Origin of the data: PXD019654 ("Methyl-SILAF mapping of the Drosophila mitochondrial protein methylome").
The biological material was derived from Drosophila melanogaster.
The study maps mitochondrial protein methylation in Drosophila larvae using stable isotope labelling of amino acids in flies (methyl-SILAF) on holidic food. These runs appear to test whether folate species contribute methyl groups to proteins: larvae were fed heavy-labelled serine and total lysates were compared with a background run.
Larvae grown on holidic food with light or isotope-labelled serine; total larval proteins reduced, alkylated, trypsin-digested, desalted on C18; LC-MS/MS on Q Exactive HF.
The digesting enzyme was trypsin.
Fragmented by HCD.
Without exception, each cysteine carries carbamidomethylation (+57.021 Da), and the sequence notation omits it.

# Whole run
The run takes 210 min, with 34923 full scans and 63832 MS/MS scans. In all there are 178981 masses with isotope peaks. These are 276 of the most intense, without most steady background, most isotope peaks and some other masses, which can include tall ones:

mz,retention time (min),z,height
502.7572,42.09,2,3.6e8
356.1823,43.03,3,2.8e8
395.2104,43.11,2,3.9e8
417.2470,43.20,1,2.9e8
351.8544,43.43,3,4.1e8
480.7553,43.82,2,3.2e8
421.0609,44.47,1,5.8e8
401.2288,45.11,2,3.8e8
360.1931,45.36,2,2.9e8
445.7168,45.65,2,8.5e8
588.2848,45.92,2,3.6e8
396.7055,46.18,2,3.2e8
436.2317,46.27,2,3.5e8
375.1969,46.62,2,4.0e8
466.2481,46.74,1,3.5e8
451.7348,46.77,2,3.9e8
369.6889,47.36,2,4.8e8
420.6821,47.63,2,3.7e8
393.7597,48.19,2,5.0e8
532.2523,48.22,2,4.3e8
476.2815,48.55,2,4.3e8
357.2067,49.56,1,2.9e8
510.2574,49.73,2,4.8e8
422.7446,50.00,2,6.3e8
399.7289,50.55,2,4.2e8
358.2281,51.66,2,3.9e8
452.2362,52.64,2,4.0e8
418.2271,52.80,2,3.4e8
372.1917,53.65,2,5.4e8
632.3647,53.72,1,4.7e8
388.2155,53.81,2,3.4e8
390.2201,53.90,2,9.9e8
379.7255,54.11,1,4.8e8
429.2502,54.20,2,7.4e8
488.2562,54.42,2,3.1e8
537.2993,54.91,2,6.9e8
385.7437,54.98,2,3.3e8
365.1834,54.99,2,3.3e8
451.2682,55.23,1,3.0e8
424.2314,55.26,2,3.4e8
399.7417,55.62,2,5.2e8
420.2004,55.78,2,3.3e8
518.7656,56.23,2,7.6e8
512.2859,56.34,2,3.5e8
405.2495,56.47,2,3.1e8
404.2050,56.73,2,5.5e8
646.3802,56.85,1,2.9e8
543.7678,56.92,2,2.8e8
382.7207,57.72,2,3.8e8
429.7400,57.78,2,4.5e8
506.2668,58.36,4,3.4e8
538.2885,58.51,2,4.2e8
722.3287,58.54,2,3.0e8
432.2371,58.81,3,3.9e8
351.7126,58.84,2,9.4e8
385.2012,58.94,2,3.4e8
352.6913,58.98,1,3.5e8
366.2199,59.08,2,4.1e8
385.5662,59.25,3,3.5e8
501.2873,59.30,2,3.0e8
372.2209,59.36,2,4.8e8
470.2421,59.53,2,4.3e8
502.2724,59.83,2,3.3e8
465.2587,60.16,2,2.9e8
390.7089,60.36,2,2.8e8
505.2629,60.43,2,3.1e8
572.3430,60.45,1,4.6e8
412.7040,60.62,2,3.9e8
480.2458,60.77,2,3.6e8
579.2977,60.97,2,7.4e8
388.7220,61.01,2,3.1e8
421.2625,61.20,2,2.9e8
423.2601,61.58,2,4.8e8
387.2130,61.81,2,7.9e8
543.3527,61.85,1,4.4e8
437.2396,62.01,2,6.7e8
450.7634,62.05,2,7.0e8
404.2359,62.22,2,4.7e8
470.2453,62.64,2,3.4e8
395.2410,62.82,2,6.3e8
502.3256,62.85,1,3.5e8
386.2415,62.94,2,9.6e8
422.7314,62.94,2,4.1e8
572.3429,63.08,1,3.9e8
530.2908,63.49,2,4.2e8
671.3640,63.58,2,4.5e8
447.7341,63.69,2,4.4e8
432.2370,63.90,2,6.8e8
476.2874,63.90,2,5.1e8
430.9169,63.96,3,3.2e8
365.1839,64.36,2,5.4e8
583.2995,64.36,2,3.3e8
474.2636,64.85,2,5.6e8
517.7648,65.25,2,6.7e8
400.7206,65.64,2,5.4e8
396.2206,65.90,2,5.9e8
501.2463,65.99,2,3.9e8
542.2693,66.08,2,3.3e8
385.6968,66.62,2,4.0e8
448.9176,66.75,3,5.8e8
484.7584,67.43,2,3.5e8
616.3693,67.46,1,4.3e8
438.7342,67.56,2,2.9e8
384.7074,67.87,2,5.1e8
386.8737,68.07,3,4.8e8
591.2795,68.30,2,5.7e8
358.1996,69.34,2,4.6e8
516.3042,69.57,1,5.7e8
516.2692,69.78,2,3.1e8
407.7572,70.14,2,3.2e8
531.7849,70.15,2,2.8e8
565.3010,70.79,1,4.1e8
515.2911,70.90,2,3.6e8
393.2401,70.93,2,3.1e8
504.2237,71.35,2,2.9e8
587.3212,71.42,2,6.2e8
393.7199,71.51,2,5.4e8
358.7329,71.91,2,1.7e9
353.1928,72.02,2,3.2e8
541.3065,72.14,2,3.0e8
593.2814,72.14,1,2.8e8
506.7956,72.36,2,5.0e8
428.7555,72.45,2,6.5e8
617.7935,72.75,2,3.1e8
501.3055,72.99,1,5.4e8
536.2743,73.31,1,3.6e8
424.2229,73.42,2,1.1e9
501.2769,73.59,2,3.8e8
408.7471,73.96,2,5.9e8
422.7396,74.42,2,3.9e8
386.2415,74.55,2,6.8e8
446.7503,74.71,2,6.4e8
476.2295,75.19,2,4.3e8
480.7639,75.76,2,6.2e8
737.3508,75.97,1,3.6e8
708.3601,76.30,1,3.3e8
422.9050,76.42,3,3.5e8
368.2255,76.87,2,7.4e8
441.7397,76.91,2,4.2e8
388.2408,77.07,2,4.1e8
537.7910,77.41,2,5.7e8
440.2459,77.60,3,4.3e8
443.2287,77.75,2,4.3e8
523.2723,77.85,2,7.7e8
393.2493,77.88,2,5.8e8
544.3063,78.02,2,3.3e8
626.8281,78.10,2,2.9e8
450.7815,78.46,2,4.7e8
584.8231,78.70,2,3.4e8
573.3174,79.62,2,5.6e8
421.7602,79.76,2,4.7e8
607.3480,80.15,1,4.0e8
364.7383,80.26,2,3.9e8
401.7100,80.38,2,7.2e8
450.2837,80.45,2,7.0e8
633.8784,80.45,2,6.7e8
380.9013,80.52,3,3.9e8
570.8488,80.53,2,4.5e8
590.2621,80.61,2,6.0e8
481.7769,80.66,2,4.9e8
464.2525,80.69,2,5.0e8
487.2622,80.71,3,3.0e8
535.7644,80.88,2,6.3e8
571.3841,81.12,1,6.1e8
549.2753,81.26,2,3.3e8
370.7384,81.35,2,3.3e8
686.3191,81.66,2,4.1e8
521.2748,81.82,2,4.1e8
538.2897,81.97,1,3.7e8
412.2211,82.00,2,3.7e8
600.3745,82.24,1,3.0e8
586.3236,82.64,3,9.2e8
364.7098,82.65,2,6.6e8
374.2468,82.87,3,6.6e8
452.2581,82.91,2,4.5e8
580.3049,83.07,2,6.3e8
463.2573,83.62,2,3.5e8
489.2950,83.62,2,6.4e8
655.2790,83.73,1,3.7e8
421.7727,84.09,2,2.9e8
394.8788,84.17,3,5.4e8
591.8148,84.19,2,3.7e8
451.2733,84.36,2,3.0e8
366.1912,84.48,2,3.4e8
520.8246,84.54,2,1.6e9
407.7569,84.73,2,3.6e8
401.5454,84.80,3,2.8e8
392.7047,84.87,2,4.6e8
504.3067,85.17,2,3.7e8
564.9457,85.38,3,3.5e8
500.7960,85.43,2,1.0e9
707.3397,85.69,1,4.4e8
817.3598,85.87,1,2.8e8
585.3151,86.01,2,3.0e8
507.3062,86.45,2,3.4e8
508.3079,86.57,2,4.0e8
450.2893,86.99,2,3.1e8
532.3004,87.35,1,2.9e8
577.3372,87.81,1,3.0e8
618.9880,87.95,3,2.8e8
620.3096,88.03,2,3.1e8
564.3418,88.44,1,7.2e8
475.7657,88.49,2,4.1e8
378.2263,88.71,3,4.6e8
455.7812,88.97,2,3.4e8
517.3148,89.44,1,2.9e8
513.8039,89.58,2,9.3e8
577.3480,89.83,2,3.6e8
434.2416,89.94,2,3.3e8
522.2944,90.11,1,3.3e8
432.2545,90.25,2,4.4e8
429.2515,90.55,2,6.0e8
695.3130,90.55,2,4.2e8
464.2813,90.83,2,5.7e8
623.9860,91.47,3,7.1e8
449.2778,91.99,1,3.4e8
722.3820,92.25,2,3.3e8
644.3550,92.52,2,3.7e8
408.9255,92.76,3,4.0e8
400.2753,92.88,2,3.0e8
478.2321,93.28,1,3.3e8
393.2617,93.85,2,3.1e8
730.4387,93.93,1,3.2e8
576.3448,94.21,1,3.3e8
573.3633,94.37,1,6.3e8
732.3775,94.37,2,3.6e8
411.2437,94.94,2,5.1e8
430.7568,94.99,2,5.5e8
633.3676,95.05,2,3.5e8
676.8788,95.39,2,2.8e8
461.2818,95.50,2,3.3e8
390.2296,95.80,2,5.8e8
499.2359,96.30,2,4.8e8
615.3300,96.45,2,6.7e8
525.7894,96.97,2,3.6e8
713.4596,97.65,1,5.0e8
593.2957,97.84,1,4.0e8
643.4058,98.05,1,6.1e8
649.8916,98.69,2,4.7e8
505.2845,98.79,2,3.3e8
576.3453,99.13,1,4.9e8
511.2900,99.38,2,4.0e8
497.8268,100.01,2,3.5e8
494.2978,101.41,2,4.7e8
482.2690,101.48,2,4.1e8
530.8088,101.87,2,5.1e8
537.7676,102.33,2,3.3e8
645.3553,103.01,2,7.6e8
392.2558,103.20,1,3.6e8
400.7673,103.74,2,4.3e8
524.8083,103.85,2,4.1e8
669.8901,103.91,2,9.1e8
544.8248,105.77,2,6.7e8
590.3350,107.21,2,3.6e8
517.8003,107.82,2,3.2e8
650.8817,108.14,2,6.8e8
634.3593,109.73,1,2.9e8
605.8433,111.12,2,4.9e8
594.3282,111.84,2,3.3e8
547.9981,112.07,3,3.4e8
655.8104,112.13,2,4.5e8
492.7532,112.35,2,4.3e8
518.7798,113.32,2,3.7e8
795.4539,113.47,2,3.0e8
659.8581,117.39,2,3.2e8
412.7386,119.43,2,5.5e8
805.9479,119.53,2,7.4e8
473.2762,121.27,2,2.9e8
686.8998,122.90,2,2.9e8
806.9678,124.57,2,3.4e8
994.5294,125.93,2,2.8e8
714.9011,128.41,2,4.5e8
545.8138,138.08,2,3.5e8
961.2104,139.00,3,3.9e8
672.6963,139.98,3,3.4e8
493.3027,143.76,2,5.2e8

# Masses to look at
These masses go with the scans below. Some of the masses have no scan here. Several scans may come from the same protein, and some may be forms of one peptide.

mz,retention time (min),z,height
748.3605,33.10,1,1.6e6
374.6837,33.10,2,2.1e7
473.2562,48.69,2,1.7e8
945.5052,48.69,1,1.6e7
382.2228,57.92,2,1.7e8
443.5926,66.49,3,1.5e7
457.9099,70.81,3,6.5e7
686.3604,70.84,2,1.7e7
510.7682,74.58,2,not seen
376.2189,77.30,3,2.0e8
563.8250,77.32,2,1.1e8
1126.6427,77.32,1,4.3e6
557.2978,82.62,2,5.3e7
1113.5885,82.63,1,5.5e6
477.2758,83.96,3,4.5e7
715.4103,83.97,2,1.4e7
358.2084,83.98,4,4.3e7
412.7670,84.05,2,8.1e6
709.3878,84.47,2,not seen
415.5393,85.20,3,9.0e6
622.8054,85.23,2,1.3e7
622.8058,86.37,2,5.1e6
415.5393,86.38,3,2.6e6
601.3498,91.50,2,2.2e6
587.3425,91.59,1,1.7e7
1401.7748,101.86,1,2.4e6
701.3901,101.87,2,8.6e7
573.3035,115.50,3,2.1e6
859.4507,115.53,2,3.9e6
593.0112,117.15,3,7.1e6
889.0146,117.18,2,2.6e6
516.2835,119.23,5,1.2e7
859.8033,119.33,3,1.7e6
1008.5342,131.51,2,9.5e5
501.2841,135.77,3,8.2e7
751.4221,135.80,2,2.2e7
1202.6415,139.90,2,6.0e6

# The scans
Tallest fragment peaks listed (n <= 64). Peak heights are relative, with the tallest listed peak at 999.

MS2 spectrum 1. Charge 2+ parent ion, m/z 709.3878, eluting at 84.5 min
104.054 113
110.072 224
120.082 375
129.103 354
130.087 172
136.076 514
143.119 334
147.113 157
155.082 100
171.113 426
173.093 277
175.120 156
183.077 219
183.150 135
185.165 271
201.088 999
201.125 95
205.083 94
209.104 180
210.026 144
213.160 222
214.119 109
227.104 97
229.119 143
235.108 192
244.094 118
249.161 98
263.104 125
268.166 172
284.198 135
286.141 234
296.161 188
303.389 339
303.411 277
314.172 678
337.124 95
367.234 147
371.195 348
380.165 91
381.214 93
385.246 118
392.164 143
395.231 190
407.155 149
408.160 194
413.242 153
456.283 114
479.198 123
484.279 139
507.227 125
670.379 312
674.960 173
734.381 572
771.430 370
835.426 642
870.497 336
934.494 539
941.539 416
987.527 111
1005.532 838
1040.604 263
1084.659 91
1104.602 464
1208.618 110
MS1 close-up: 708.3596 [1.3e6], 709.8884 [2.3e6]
Ions assigned:
mz,ion
104.05,imm(M)
129.10,y1-H2O
130.09,y1-NH3
143.12,int(VA-CO)
147.11,y1
171.11,int(VA)
173.09,a2
183.08,b2-H2O
185.17,int(IV-CO)
201.09,b2
201.13,int(VT)
213.16,int(IV)
284.20,int(AIV)
296.16,b3-H2O
314.17,b3
385.25,a4
395.23,b4-H2O
413.24,b4
456.28,a5
484.28,b5
670.38,y6-CH4SO
734.38,y6
771.43,y7-CH4SO
835.43,y7
870.50,y8-CH4SO
934.49,y8
941.54,y9-CH4SO
987.53,y9-H2O
1005.53,y9
1040.60,y10-CH4SO
1104.60,y10
Proposed peptides:
  EAIVAVTPM[Oxidation]ETIK, 99%

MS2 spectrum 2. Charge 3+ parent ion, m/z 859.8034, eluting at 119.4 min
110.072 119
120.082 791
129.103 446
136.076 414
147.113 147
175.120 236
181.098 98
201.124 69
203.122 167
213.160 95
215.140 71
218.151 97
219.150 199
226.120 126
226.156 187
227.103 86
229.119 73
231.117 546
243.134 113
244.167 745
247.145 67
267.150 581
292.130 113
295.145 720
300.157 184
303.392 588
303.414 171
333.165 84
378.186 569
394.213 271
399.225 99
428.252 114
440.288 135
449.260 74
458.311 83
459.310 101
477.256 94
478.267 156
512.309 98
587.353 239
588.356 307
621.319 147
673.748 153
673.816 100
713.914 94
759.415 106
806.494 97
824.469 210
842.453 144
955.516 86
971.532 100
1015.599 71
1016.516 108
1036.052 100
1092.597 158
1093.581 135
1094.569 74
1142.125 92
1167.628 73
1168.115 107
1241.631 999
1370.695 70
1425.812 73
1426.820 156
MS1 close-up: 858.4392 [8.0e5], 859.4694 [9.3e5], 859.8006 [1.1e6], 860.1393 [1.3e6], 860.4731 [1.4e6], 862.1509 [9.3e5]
Ions assigned:
mz,ion
110.07,imm(H)
120.08,imm(F)
129.10,y1-H2O
136.08,imm(Y)
147.11,y1
226.16,y2-H2O
244.17,y2
267.15,a2
295.15,b2
394.21,b3
440.29,y4
806.49,y7
Proposed peptides:
  FFVLESLKDLYKGDDHTKPVPK as its M+1 isotope, 90%

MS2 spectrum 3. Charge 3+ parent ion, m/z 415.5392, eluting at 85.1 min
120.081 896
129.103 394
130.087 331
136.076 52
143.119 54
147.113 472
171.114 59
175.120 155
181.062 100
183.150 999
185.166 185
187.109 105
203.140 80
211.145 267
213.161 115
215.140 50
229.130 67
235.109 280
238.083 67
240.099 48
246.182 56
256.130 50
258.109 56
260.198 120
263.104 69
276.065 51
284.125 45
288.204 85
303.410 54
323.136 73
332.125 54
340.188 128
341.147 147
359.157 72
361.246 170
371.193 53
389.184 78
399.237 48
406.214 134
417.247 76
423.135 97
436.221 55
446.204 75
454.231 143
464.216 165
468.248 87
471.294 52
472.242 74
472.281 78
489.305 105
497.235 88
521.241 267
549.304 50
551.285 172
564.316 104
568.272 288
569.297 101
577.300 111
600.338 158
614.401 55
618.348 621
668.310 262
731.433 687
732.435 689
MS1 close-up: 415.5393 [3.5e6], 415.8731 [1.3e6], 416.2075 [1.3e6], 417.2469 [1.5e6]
Ions assigned:
mz,ion
120.08,imm(F)
129.10,y1-H2O
130.09,y1-NH3
136.08,imm(Y)
147.11,y1
246.18,y2
389.18,b3-H2O
406.21,y3
423.14,int(FDC)
436.22,a4
446.20,b4-H2O
464.22,b4
521.24,y4
549.30,a5
577.30,b5
668.31,y5
Proposed peptides:
  KYN[Deamidated]GIFDCVK, 98%

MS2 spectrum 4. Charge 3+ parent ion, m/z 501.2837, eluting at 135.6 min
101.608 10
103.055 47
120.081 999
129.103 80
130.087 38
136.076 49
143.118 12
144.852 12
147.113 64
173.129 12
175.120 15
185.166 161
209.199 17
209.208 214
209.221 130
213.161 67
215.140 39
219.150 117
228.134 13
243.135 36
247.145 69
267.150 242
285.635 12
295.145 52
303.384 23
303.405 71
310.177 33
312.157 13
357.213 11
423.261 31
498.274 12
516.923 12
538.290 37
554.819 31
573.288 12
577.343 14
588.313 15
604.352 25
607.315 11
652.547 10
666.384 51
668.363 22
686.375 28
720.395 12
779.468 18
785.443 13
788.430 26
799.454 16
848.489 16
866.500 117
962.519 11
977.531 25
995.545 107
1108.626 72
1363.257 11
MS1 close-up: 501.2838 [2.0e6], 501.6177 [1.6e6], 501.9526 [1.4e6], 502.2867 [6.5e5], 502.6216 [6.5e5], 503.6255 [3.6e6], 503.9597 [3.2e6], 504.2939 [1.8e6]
Ions assigned:
mz,ion
120.08,imm(F)
129.10,y1-H2O
130.09,y1-NH3
136.08,imm(Y)
147.11,y1
185.17,int(VL-CO)
213.16,int(VL)
215.14,int(LE-CO)
219.15,int(FV-CO)
243.14,int(LE)
247.15,int(FV)
267.15,a2
295.15,b2
310.18,y2
357.21,int(LKD)
423.26,y3
498.27,y8(2+)
538.29,y4
554.82,y9(2+)
604.35,y10(2+)
666.38,y5
779.47,y6
848.49,y7-H2O
866.50,y7
977.53,y8-H2O
995.55,y8
1108.63,y9
Proposed peptides:
  FFVLESLKDLYK, 99%

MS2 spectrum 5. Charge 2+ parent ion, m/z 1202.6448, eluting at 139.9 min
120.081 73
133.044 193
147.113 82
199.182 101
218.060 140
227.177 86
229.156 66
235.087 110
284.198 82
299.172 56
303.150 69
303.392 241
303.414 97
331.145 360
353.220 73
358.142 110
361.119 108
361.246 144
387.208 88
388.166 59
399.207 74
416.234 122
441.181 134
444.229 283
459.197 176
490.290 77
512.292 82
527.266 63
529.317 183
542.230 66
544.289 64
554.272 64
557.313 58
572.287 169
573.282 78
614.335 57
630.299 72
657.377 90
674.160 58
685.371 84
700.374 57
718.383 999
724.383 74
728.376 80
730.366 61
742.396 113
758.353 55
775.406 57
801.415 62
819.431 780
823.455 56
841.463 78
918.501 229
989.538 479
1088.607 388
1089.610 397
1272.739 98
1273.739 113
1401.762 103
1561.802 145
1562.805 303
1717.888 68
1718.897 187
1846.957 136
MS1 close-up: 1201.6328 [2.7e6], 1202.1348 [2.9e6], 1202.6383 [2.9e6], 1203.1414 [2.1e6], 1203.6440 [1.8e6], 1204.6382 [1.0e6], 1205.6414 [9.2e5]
Ions assigned:
mz,ion
133.04,imm(C(cam))
147.11,y1
199.18,a2
218.06,int(CG)
227.18,b2
284.20,int(AIV)
299.17,int(GLGA)
331.15,int(LCG)
358.14,int(PME)
361.12,int(CEA)
361.25,y3
387.21,b3
388.17,int(CGLG)
416.23,a4
444.23,b4
490.29,y4
529.32,a5
557.31,b5
614.34,b6
657.38,a7
685.37,b7
700.37,y6-H2O
718.38,y6
724.38,b8-H2O
742.40,b8
801.42,y7-H2O
819.43,y7
823.46,b9-H2O
841.46,b9
918.50,y8
989.54,y9
1088.61,y10
1089.61,y10 iso1
1272.74,y12
1273.74,y12 iso1
1401.76,y13
1561.80,y14
1562.81,y14 iso1
1717.89,y16
1718.90,y16 iso1
Proposed peptides:
  LLCGLGAGVCEAIVAVTPMETIK as its M+2 isotope, 90%

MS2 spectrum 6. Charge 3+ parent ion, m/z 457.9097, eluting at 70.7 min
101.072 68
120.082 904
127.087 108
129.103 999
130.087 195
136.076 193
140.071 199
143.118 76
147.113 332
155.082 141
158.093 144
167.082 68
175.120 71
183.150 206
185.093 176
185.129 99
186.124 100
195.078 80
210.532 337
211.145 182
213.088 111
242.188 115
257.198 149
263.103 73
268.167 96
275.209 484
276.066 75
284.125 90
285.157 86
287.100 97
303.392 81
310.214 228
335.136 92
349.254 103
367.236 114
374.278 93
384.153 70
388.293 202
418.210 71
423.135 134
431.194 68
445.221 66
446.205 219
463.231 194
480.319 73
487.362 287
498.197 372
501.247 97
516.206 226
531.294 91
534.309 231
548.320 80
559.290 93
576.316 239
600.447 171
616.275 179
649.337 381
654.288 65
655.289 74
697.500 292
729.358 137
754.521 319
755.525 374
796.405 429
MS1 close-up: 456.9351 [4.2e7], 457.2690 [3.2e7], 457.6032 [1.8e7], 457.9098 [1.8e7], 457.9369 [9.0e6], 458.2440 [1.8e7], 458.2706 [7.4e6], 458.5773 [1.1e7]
Ions assigned:
mz,ion
120.08,imm(F)
129.10,y1-H2O
130.09,y1-NH3
136.08,imm(Y)
147.11,y1
257.20,y2-H2O
275.21,y2
285.16,int(NGI)
335.14,int(YNG)
374.28,y3
423.14,int(FDC)
445.22,b4-H2O
446.21,b4-NH3
463.23,b4
534.31,y4
548.32,a5
559.29,b5-NH3
576.32,b5
649.34,y5
796.41,y6
Proposed peptides:
  KYNGIFDCVKK, 99%
Likely also present: QTGDNVGPIVIKK/3 at m/z 456.94, with y3 388.29, y4 487.36, b5 516.21, y5 600.45, y6 697.50, y7 754.52

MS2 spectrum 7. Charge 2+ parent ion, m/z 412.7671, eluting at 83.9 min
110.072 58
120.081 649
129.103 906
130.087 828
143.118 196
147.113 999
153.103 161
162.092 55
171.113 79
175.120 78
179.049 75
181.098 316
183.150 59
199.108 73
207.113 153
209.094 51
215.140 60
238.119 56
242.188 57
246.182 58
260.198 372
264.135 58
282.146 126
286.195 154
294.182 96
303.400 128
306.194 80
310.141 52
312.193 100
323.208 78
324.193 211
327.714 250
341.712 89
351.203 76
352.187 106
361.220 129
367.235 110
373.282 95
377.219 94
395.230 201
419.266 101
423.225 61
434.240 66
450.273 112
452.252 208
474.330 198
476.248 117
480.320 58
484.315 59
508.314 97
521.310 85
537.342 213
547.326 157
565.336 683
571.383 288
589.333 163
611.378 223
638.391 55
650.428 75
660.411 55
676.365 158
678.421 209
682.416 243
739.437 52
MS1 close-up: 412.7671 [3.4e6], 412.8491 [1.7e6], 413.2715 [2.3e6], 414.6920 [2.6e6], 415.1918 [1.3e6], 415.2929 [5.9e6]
Ions assigned:
mz,ion
129.10,y1-H2O
130.09,y1-NH3
143.12,a2
147.11,y1
153.10,b2-H2O
171.11,b2
181.10,int(T[Dehydrated]P)
199.11,int(PT)
215.14,int(TI)
242.19,y2-H2O
260.20,y2
264.14,int(T[Dehydrated]PT-H2O)
282.15,int(T[Dehydrated]PT)
286.20,y5(2+)
294.18,int(LT[Dehydrated]P)
312.19,int(PTI)
323.21,a4
327.71,y6(2+)
351.20,b4
373.28,y3
395.23,int(LT[Dehydrated]PT)
434.24,b5-H2O
452.25,b5
474.33,y4
537.34,a6
547.33,b6-H2O
565.34,b6
571.38,y5
650.43,a7
660.41,b7-H2O
678.42,b7
Proposed peptides:
  GLT[Dehydrated]PTILK, 90%

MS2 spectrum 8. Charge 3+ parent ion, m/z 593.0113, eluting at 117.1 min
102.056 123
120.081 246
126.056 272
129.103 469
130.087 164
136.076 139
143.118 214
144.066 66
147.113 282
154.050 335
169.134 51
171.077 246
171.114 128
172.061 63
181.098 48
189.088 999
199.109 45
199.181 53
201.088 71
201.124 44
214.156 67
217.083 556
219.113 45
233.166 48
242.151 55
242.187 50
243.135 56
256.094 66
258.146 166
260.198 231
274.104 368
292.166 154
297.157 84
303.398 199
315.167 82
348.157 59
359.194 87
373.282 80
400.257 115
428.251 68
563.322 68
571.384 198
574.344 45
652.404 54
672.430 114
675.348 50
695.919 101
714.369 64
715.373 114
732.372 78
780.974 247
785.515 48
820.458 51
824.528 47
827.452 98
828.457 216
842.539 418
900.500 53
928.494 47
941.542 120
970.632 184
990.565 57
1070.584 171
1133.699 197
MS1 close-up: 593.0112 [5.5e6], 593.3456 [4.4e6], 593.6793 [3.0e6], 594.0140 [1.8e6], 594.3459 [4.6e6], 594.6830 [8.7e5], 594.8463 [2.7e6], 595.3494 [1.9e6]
Relative to scan 7, this peptide measures about 952.49 Da heavier. The peaks in common include scan 7's y1, y2, y3 and y5.
Ions assigned:
mz,ion
102.06,imm(E)
129.10,y1-H2O
130.09,y1-NH3
136.08,imm(Y)
143.12,int(GI-CO)
147.11,y1
171.11,int(GI)
181.10,int(TP-H2O)
189.09,a2
199.11,int(TP)
201.12,int(IS)
217.08,b2
242.19,y2-H2O
256.09,b3-H2O
258.15,int(GIS)
260.20,y2
274.10,b3
292.17,int(YK)
315.17,int(GISG)
373.28,y3
400.26,int(KGLT)
571.38,y5
652.40,y12(2+)
672.43,y6
695.92,y13(2+)
780.97,y15(2+)
785.52,y7
824.53,y8-H2O
842.54,y8
970.63,y9
1133.70,y10
Proposed peptides:
  SEGISGIYKGLTPTILK, 99%

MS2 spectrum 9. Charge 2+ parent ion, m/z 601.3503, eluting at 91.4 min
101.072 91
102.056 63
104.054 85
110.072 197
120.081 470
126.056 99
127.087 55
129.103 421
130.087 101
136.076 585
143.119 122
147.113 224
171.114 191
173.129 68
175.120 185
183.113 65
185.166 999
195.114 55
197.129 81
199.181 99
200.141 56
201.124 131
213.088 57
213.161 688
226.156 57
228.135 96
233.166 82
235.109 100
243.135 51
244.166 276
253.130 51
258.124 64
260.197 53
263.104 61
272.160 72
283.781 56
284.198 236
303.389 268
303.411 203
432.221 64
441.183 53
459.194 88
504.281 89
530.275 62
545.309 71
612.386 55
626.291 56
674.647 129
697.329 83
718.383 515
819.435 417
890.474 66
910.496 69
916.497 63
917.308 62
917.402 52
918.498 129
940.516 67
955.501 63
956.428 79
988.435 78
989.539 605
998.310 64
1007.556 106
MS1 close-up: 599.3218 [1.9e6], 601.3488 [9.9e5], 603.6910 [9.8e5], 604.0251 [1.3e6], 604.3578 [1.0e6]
Ions assigned:
mz,ion
102.06,imm(E)
104.05,imm(M)
129.10,y1-H2O
130.09,y1-NH3
143.12,int(VA-CO)
147.11,y1
171.11,int(VA)
173.13,int(VT-CO)
183.11,int(VT-H2O)
185.17,a2
201.12,int(VT)
213.16,b2
260.20,y2
272.16,int(AVT)
284.20,b3
459.19,int(TPME)
718.38,y6
819.44,y7
918.50,y8
989.54,y9
Proposed peptides:
  IVAVTPMETIK, 99%

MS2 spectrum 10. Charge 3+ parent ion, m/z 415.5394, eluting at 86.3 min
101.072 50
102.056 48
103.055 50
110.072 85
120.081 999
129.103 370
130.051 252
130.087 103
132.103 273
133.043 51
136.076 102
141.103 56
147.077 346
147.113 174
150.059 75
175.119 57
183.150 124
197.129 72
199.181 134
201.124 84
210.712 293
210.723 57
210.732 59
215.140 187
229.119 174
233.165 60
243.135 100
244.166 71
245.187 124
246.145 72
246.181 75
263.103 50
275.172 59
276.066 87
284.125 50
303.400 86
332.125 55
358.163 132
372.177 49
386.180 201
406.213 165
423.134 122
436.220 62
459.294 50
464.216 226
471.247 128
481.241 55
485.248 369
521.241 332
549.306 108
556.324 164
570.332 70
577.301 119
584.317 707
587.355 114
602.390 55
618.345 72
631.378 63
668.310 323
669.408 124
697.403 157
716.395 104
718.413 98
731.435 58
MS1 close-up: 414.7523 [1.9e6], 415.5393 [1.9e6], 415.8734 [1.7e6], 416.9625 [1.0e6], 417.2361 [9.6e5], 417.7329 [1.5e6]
Same precursor as scan 3. Shared peaks include scan 3's b4, b5, y1, y2, y3, y4 and y5.
Ions assigned:
mz,ion
120.08,imm(F)
129.10,y1-H2O
130.09,y1-NH3
133.04,imm(C(cam))
136.08,imm(Y)
147.11,y1
246.18,y2
406.21,y3
423.13,int(FDC)
436.22,a4
464.22,b4
521.24,y4
549.31,a5
577.30,b5
668.31,y5
Proposed peptides:
  KYN[Deamidated]GIFDCVK, 95%

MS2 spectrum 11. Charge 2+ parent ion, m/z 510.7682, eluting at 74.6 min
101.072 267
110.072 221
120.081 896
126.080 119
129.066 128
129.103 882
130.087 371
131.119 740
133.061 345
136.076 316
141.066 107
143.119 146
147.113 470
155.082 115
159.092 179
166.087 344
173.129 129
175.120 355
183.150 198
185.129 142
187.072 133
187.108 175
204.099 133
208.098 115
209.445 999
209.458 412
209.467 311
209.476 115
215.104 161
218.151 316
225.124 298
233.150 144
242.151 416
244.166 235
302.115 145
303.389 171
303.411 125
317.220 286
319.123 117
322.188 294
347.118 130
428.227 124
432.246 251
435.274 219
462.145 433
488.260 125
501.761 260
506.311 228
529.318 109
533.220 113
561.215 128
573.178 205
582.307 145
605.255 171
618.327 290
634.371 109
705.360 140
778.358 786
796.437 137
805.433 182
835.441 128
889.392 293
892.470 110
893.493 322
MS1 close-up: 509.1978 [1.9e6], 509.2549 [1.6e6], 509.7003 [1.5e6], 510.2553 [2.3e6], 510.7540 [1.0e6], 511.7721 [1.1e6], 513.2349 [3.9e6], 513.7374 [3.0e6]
Ions assigned:
mz,ion
101.07,a1
120.08,imm(F)
166.09,y1
322.19,y2
428.23,b8(2+)
435.27,y3
501.76,p-H2O(2+)
506.31,y4
634.37,y5
835.44,y7
892.47,y8
Proposed peptides:
  QGSNQAIRF, 95%

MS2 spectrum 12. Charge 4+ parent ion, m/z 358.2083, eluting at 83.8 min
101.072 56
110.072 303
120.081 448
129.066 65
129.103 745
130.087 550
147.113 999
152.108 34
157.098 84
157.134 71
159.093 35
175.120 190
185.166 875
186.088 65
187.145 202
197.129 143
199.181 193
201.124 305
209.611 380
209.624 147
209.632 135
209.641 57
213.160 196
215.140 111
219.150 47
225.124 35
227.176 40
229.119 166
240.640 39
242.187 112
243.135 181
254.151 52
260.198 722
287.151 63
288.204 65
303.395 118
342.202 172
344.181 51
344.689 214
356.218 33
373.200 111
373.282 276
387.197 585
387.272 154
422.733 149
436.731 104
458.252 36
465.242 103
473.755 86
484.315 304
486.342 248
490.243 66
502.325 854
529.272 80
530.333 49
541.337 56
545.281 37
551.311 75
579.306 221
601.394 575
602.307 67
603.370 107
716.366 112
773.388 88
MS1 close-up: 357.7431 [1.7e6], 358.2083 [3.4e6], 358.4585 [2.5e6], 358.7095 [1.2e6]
Ions assigned:
mz,ion
101.07,imm(Q)
110.07,imm(H)
120.08,imm(F)
129.10,y1-H2O
130.09,y1-NH3
147.11,y1
187.15,y3(2+)
242.19,y2-H2O
260.20,y2
287.15,b2-NH3
373.28,y3
387.20,b7(2+)
436.73,b8(2+)
465.24,b9(2+)
484.32,y4-NH3
529.27,b10(2+)
541.34,y5-NH3
551.31,a5
579.31,b5
716.37,b6
773.39,b7
Proposed peptides:
  FRGFAHGVGQIIK, 99%

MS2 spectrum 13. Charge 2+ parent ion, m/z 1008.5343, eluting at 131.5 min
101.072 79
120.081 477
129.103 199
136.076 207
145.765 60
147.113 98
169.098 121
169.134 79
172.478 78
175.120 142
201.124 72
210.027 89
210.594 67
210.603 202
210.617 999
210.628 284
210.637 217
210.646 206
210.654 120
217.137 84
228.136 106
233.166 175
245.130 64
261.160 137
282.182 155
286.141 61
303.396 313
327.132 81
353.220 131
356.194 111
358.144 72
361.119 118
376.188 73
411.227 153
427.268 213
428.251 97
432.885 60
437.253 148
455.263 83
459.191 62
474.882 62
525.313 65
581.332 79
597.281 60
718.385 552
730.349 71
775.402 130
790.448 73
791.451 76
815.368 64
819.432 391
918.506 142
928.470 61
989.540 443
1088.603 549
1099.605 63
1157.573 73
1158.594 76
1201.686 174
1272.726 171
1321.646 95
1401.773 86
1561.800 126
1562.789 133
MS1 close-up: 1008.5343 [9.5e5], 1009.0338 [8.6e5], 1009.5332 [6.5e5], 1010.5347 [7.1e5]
Against scan 9, the neutral mass is about 814.37 Da heavier. Recurring here: that scan's y1, y6, y7, y8 and y9.
Ions assigned:
mz,ion
129.10,y1-H2O
147.11,y1
228.14,b3
356.19,b5
358.14,int(PME)
361.12,int(CEA)
427.27,a6
437.25,b6-H2O
455.26,b6
459.19,int(TPME)
597.28,b7-H2O
718.39,y6
815.37,b9
819.43,y7
918.51,y8
928.47,b10
989.54,y9
1088.60,y10
1201.69,y11
1272.73,y12
1401.77,y13
1561.80,y14
Proposed peptides:
  GLGAGVCEAIVAVTPMETIK, 99%

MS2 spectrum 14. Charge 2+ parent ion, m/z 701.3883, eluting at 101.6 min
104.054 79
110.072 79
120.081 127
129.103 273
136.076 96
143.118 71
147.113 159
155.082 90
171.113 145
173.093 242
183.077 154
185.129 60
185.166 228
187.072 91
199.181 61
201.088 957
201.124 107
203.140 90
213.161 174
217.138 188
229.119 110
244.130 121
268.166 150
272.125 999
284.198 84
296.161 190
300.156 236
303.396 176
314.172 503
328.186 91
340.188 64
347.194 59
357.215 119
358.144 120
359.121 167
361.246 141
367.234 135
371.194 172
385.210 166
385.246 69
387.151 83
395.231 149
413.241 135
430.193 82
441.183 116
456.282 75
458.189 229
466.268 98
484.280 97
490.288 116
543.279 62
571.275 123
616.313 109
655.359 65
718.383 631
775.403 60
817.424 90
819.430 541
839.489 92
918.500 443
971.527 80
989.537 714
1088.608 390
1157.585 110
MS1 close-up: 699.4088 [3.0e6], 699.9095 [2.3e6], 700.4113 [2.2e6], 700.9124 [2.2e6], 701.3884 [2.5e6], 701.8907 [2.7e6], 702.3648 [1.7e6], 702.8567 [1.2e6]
Against scan 1, the neutral mass is about 16.00 Da lighter. The peaks in common include that scan's b2, b3, b4, b5 and y1. Shifted by that mass: that scan's y6 to 718.38, y7 to 819.43, y8 to 918.50, y9 to 989.54, y10 to 1088.61.
Ions assigned:
mz,ion
104.05,imm(M)
129.10,y1-H2O
143.12,int(VA-CO)
147.11,y1
171.11,int(VA)
173.09,a2
183.08,b2-H2O
185.13,int(AI)
185.17,int(IV-CO)
201.09,b2
201.12,int(VT)
213.16,int(IV)
284.20,int(AIV)
296.16,b3-H2O
314.17,b3
358.14,int(PME)
361.25,y3
385.25,a4
395.23,b4-H2O
413.24,b4
456.28,a5
466.27,b5-H2O
484.28,b5
490.29,y4
718.38,y6
819.43,y7
918.50,y8
971.53,y9-H2O
989.54,y9
1088.61,y10
Proposed peptides:
  EAIVAVTPMETIK, 99%

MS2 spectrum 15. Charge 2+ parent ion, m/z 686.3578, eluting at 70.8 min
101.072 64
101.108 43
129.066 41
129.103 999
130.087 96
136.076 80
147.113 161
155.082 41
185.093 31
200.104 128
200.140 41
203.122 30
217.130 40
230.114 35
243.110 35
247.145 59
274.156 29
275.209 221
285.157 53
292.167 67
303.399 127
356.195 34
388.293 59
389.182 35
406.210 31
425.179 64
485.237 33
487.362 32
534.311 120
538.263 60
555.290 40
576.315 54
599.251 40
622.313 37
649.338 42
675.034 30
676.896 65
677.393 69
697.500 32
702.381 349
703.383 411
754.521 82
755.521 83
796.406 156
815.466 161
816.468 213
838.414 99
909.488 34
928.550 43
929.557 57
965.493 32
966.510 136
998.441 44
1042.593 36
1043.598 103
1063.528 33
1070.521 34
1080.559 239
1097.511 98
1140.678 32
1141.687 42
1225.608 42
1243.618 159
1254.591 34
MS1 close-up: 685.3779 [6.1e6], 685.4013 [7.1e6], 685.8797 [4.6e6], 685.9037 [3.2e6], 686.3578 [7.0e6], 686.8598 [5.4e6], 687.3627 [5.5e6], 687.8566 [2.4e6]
The same neutral mass as scan 6, in a different charge state and at about the same time. Shared peaks include that scan's b5, y1, y2, y4, y5 and y6.
Ions assigned:
mz,ion
101.11,a1
129.10,y1-H2O
130.09,y1-NH3
136.08,imm(Y)
147.11,y1
274.16,b2-H2O
275.21,y2
285.16,int(NGI)
292.17,b2
389.18,b3-NH3
406.21,b3
534.31,y4
576.32,b5
622.31,y10(2+)
649.34,y5
796.41,y6
838.41,b7
909.49,y7
966.51,y8
998.44,b8
1063.53,y9-NH3
1080.56,y9
1097.51,b9
1225.61,b10
1243.62,y10
Proposed peptides:
  KYNGIFDCVKK, 99%
Likely also present: GAAQNIIPASTGAAK/2 at m/z 685.38, with b2 129.07, b3 200.10, b6 555.29, y8 702.38, y9 815.47, y10 928.55, y11 1042.59

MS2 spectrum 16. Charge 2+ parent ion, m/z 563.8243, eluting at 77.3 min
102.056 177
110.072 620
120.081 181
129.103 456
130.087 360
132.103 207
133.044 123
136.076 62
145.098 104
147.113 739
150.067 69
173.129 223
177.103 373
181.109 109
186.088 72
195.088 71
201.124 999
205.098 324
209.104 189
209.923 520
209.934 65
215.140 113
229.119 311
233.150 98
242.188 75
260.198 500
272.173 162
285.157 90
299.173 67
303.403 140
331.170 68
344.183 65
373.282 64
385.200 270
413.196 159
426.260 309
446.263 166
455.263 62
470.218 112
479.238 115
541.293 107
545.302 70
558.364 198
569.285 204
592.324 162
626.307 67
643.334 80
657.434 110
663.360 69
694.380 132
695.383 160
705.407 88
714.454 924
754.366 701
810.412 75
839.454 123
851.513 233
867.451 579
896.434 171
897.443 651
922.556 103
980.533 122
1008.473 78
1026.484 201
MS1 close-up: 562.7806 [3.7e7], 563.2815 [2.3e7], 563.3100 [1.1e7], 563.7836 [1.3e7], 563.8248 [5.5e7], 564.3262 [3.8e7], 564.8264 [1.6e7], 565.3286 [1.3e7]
Against scan 12, the neutral mass is about 303.17 Da lighter. The peaks in common include scan 12's y1, y2 and y3. Shifted by that mass: scan 12's b6 to 413.20 (b4 here), b7 to 470.22 (b5 here).
Ions assigned:
mz,ion
110.07,imm(H)
120.08,imm(F)
129.10,y1-H2O
130.09,y1-NH3
147.11,y1
177.10,a2
181.11,int(AH-CO)
186.09,int(GQ)
195.09,int(HG)
205.10,b2
209.10,int(AH)
242.19,y2-H2O
260.20,y2
285.16,int(VGQ)
299.17,int(GQI)
373.28,y3
385.20,a4
413.20,b4
426.26,y8(2+)
470.22,b5
541.29,a6
558.36,y5
569.29,b6
626.31,b7
657.43,y6
714.45,y7
754.37,b8
839.45,a9
851.51,y8
867.45,b9
922.56,y9
980.53,b10
Proposed peptides:
  GFAHGVGQIIK, 99%

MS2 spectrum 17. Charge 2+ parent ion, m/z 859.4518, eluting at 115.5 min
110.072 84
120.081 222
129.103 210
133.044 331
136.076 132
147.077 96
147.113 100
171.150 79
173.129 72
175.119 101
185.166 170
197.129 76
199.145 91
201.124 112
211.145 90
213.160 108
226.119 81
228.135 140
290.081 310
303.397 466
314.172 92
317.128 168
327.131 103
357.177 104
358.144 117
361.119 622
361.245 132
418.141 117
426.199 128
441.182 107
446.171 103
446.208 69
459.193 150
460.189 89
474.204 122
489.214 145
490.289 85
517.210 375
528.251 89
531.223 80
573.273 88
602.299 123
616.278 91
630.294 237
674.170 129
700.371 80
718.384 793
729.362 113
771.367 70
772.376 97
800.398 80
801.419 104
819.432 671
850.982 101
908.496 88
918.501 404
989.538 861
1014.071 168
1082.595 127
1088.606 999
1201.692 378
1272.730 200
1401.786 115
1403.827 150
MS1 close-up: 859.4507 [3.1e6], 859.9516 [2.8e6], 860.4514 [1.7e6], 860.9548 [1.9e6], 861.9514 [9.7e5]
Against scan 13, the neutral mass is about 298.16 Da lighter. Shared peaks include that scan's y1, y6, y7, y8, y9, y10, y11 and y12. Moved by the same mass: that scan's b9 to 517.21 (b5 here), b10 to 630.29 (b6 here).
Ions assigned:
mz,ion
129.10,a2
133.04,imm(C(cam))
147.11,y1
173.13,int(VT-CO)
185.17,int(IV-CO)
201.12,int(VT)
213.16,int(IV)
290.08,int(CE)
314.17,int(EAI)
317.13,b3
358.14,int(PME)
361.12,int(CEA)
361.25,y3
446.17,b4
459.19,int(TPME)
460.19,int(VCEA)
474.20,int(CEAI)
489.21,a5
490.29,y4
517.21,b5
602.30,a6
630.29,b6
700.37,y6-H2O
718.38,y6
729.36,b7
800.40,b8
801.42,y7-H2O
819.43,y7
918.50,y8
989.54,y9
1088.61,y10
1201.69,y11
1272.73,y12
Proposed peptides:
  GVCEAIVAVTPMETIK, 99%

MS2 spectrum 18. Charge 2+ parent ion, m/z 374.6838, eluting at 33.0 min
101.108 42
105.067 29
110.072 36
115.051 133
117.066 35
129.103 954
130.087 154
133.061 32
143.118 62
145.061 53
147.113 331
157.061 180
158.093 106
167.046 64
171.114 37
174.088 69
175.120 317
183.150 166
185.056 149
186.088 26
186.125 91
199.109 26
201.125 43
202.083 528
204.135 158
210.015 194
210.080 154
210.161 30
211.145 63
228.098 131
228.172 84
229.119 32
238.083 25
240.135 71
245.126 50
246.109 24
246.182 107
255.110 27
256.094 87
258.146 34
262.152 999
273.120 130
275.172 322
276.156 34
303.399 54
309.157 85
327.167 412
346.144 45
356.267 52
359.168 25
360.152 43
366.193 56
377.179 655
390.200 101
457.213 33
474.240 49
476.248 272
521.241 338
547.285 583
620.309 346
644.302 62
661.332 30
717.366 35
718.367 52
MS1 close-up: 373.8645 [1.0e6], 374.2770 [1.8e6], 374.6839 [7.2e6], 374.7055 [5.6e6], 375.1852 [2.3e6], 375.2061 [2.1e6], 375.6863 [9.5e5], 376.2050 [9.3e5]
Ions assigned:
mz,ion
143.12,int(AV-CO)
158.09,y1-NH3
171.11,int(AV)
174.09,a2
175.12,y1
185.06,b2-NH3
186.09,int(NA)
202.08,b2
245.13,a3
255.11,b3-H2O
256.09,b3-NH3
262.15,y2
273.12,b3
359.17,y3-H2O
360.15,y3-NH3
377.18,y3
476.25,y4
547.29,y5
644.30,y6-NH3
661.33,y6
Proposed peptides:
  SNAVDSR, 99%

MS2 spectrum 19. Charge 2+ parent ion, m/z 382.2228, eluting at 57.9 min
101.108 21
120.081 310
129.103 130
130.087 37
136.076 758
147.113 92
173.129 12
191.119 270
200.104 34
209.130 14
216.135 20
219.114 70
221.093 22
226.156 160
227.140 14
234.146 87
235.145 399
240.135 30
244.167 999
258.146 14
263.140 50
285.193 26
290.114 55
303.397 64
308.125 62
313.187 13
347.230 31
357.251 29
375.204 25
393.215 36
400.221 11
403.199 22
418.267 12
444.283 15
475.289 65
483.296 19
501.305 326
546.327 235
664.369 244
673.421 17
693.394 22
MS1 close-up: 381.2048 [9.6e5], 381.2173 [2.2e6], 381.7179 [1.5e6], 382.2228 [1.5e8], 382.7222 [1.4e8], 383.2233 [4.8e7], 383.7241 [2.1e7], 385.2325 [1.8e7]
Ions assigned:
mz,ion
101.11,imm(K)
129.10,y1-H2O
130.09,y1-NH3
136.08,imm(Y)
147.11,y1
221.09,int(YG)
226.16,y2-H2O
227.14,y2-NH3
235.15,a2
240.14,int(GSI-H2O)
244.17,y2
258.15,int(GSI)
263.14,b2
290.11,int(YGS-H2O)
308.13,int(YGS)
357.25,y3
444.28,y4
483.30,y5-H2O
501.31,y5
664.37,y6
Proposed peptides:
  VYGSIPK, 99%

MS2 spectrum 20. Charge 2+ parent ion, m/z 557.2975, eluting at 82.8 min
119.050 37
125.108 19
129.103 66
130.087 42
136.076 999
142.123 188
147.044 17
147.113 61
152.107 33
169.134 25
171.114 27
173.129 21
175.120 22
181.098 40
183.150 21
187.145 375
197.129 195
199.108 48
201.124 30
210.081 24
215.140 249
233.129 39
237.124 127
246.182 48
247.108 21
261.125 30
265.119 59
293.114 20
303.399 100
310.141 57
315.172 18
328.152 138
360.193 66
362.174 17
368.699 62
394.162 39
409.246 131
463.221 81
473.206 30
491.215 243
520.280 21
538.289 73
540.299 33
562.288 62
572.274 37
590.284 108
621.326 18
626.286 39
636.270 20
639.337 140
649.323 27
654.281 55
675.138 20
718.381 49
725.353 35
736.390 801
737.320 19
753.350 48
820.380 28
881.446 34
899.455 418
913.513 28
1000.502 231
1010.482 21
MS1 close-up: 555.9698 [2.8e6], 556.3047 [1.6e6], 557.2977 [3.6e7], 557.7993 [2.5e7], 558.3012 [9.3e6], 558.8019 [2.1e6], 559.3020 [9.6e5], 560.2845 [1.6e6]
Ions assigned:
mz,ion
129.10,y1-H2O
130.09,y1-NH3
136.08,imm(Y)
147.11,y1
171.11,int(PT-CO)
181.10,int(PT-H2O)
187.15,a2
197.13,b2-H2O
199.11,int(PT)
215.14,b2
233.13,int(YP-CO)
237.12,int(TY-CO)
246.18,y2
247.11,int(TY-H2O)
261.13,int(YP)
265.12,int(TY)
293.11,int(EY)
310.14,int(PTE-H2O)
328.15,int(PTE)
360.19,b3-H2O
362.17,int(TYP)
368.70,y6(2+)
394.16,int(TEY)
409.25,y3
463.22,int(TYPT)
491.22,int(YPTE)
520.28,y4-H2O
538.29,y4
590.28,int(PTEYV)
621.33,y5-H2O
639.34,y5
718.38,y6-H2O
736.39,y6
881.45,y7-H2O
899.46,y7
1000.50,y8
Proposed peptides:
  ITYPTEYVK, 99%

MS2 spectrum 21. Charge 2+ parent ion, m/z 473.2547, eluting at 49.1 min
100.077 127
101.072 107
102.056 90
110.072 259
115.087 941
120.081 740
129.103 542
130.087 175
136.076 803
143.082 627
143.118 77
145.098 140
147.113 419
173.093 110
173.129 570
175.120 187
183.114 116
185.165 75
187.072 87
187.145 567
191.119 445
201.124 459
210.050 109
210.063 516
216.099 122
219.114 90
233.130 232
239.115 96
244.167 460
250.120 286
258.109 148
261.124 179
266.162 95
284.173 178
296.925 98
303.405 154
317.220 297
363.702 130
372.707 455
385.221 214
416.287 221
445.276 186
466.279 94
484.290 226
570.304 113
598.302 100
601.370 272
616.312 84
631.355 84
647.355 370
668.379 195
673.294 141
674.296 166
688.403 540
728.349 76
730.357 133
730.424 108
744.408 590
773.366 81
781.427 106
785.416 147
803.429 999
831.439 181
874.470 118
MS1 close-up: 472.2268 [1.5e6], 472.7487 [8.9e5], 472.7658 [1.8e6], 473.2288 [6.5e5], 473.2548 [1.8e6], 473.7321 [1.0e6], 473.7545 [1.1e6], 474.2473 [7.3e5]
Ions assigned:
mz,ion
101.07,imm(Q)
115.09,a2
129.10,y1-H2O
130.09,y1-NH3
143.08,b2
147.11,y1
258.11,b3
317.22,y3
416.29,y4
601.37,y6
688.40,y7
785.42,y8-H2O
803.43,y8
874.47,y9
Proposed peptides:
  AADSGQVGLK, 99%

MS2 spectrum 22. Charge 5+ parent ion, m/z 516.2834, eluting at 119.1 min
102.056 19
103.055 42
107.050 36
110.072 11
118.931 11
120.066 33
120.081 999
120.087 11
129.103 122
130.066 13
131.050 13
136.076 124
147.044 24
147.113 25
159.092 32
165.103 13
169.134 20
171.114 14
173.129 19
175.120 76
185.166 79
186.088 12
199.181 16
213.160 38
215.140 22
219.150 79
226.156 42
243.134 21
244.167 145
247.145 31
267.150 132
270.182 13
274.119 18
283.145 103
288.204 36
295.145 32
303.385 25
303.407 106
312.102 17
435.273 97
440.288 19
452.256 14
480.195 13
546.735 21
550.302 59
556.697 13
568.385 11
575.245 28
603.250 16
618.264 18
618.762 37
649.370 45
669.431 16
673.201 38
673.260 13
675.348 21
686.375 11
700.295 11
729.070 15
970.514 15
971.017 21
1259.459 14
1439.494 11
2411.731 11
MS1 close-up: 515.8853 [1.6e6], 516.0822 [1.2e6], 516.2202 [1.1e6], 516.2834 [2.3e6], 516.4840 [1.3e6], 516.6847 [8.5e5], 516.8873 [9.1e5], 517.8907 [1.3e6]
Ions assigned:
mz,ion
102.06,imm(E)
110.07,imm(H)
120.08,imm(F)
129.10,y1-H2O
136.08,imm(Y)
147.11,y1
185.17,int(VL-CO)
213.16,int(VL)
215.14,int(LE-CO)
219.15,int(FV-CO)
226.16,y2-H2O
243.13,int(LE)
244.17,y2
247.15,int(FV)
267.15,a2
295.15,b2
440.29,y4
452.26,y8-H2O(2+)
568.39,y5
669.43,y6
Proposed peptides:
  FFVLESLKDLYKGDDHTKPVPK as its M+1 isotope, 90%

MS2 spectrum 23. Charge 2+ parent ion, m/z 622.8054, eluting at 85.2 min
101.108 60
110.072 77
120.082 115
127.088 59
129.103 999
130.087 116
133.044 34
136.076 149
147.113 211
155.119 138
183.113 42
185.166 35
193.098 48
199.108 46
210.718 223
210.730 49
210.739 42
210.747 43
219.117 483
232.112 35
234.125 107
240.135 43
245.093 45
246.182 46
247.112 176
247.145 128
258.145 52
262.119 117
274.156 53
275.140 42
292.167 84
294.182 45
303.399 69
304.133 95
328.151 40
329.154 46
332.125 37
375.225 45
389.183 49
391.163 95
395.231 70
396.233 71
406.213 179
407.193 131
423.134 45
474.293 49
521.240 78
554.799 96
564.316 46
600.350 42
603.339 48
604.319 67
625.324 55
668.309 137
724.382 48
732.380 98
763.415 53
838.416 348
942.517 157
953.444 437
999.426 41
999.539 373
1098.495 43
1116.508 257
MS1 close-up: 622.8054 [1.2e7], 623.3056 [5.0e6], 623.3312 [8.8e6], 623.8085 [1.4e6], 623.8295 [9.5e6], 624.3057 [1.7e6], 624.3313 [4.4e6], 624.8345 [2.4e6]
Same neutral mass as scan 10, in a different charge state. Shared peaks include scan 10's y1, y2, y3, y4 and y5.
Ions assigned:
mz,ion
101.11,a1
120.08,imm(F)
129.10,y1-H2O
130.09,y1-NH3
133.04,imm(C(cam))
136.08,imm(Y)
147.11,y1
246.18,y2
274.16,b2-H2O
275.14,b2-NH3
292.17,b2
389.18,b3-H2O
406.21,y3
407.19,b3
423.13,int(FDC)
521.24,y4
668.31,y5
838.42,y7
953.44,y8
999.43,b8
1098.50,b9
1116.51,y9
Proposed peptides:
  KYN[Deamidated]GIFDCVK, 99%

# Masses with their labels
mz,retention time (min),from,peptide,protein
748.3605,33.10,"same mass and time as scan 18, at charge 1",SNAVDSR,sea
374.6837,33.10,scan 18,SNAVDSR,sea
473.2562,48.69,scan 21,AADSGQVGLK,sea
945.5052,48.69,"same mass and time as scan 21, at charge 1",AADSGQVGLK,sea
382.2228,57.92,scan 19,VYGSIPK,sea
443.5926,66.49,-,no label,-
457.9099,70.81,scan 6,KYNGIFDCVKK,sea
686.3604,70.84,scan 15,KYNGIFDCVKK,sea
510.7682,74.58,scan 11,QGSNQAIRF,sea
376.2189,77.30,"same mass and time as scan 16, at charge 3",GFAHGVGQIIK,sea
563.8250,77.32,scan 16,GFAHGVGQIIK,sea
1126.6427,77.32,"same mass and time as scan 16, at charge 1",GFAHGVGQIIK,sea
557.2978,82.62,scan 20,ITYPTEYVK,sea
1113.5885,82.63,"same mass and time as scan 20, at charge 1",ITYPTEYVK,sea
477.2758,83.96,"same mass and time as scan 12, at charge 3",FRGFAHGVGQIIK,sea
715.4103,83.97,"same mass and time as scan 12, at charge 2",FRGFAHGVGQIIK,sea
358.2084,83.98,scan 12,FRGFAHGVGQIIK,sea
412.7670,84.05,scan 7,GLT[Dehydrated]PTILK,sea
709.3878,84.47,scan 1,EAIVAVTPM[Oxidation]ETIK,sea
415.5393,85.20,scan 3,KYN[Deamidated]GIFDCVK,sea
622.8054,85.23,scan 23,KYN[Deamidated]GIFDCVK,sea
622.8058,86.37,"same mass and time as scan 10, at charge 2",KYN[Deamidated]GIFDCVK,sea
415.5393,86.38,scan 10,KYN[Deamidated]GIFDCVK,sea
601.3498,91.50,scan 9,IVAVTPMETIK,sea
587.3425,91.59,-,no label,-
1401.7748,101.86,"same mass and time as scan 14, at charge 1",EAIVAVTPMETIK,sea
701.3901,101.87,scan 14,EAIVAVTPMETIK,sea
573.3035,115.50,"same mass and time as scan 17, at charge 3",GVCEAIVAVTPMETIK,sea
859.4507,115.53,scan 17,GVCEAIVAVTPMETIK,sea
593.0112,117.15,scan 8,SEGISGIYKGLTPTILK,sea
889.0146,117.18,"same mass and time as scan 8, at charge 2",SEGISGIYKGLTPTILK,sea
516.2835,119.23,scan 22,FFVLESLKDLYKGDDHTKPVPK as its M+1 isotope,sea
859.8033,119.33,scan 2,FFVLESLKDLYKGDDHTKPVPK as its M+1 isotope,sea
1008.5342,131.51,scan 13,GLGAGVCEAIVAVTPMETIK,sea
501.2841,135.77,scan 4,FFVLESLKDLYK,sea
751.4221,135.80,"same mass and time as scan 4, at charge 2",FFVLESLKDLYK,sea
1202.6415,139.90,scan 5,LLCGLGAGVCEAIVAVTPMETIK as its M+2 isotope,sea

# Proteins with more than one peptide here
- Scans 1, 2, 3, 4, 5, 6, 7, 8, 9, 10, 11, 12, 13, 14, 15, 16, 17, 18, 19, 20, 21, 22 and 23: 18 peptides of Citrate transport protein (sea, Q7KSQ0). These scans cover residues 26-35, 50-58, 71-81, 99-105, 118-124, 133-155 and 169-228 of its 317 residues.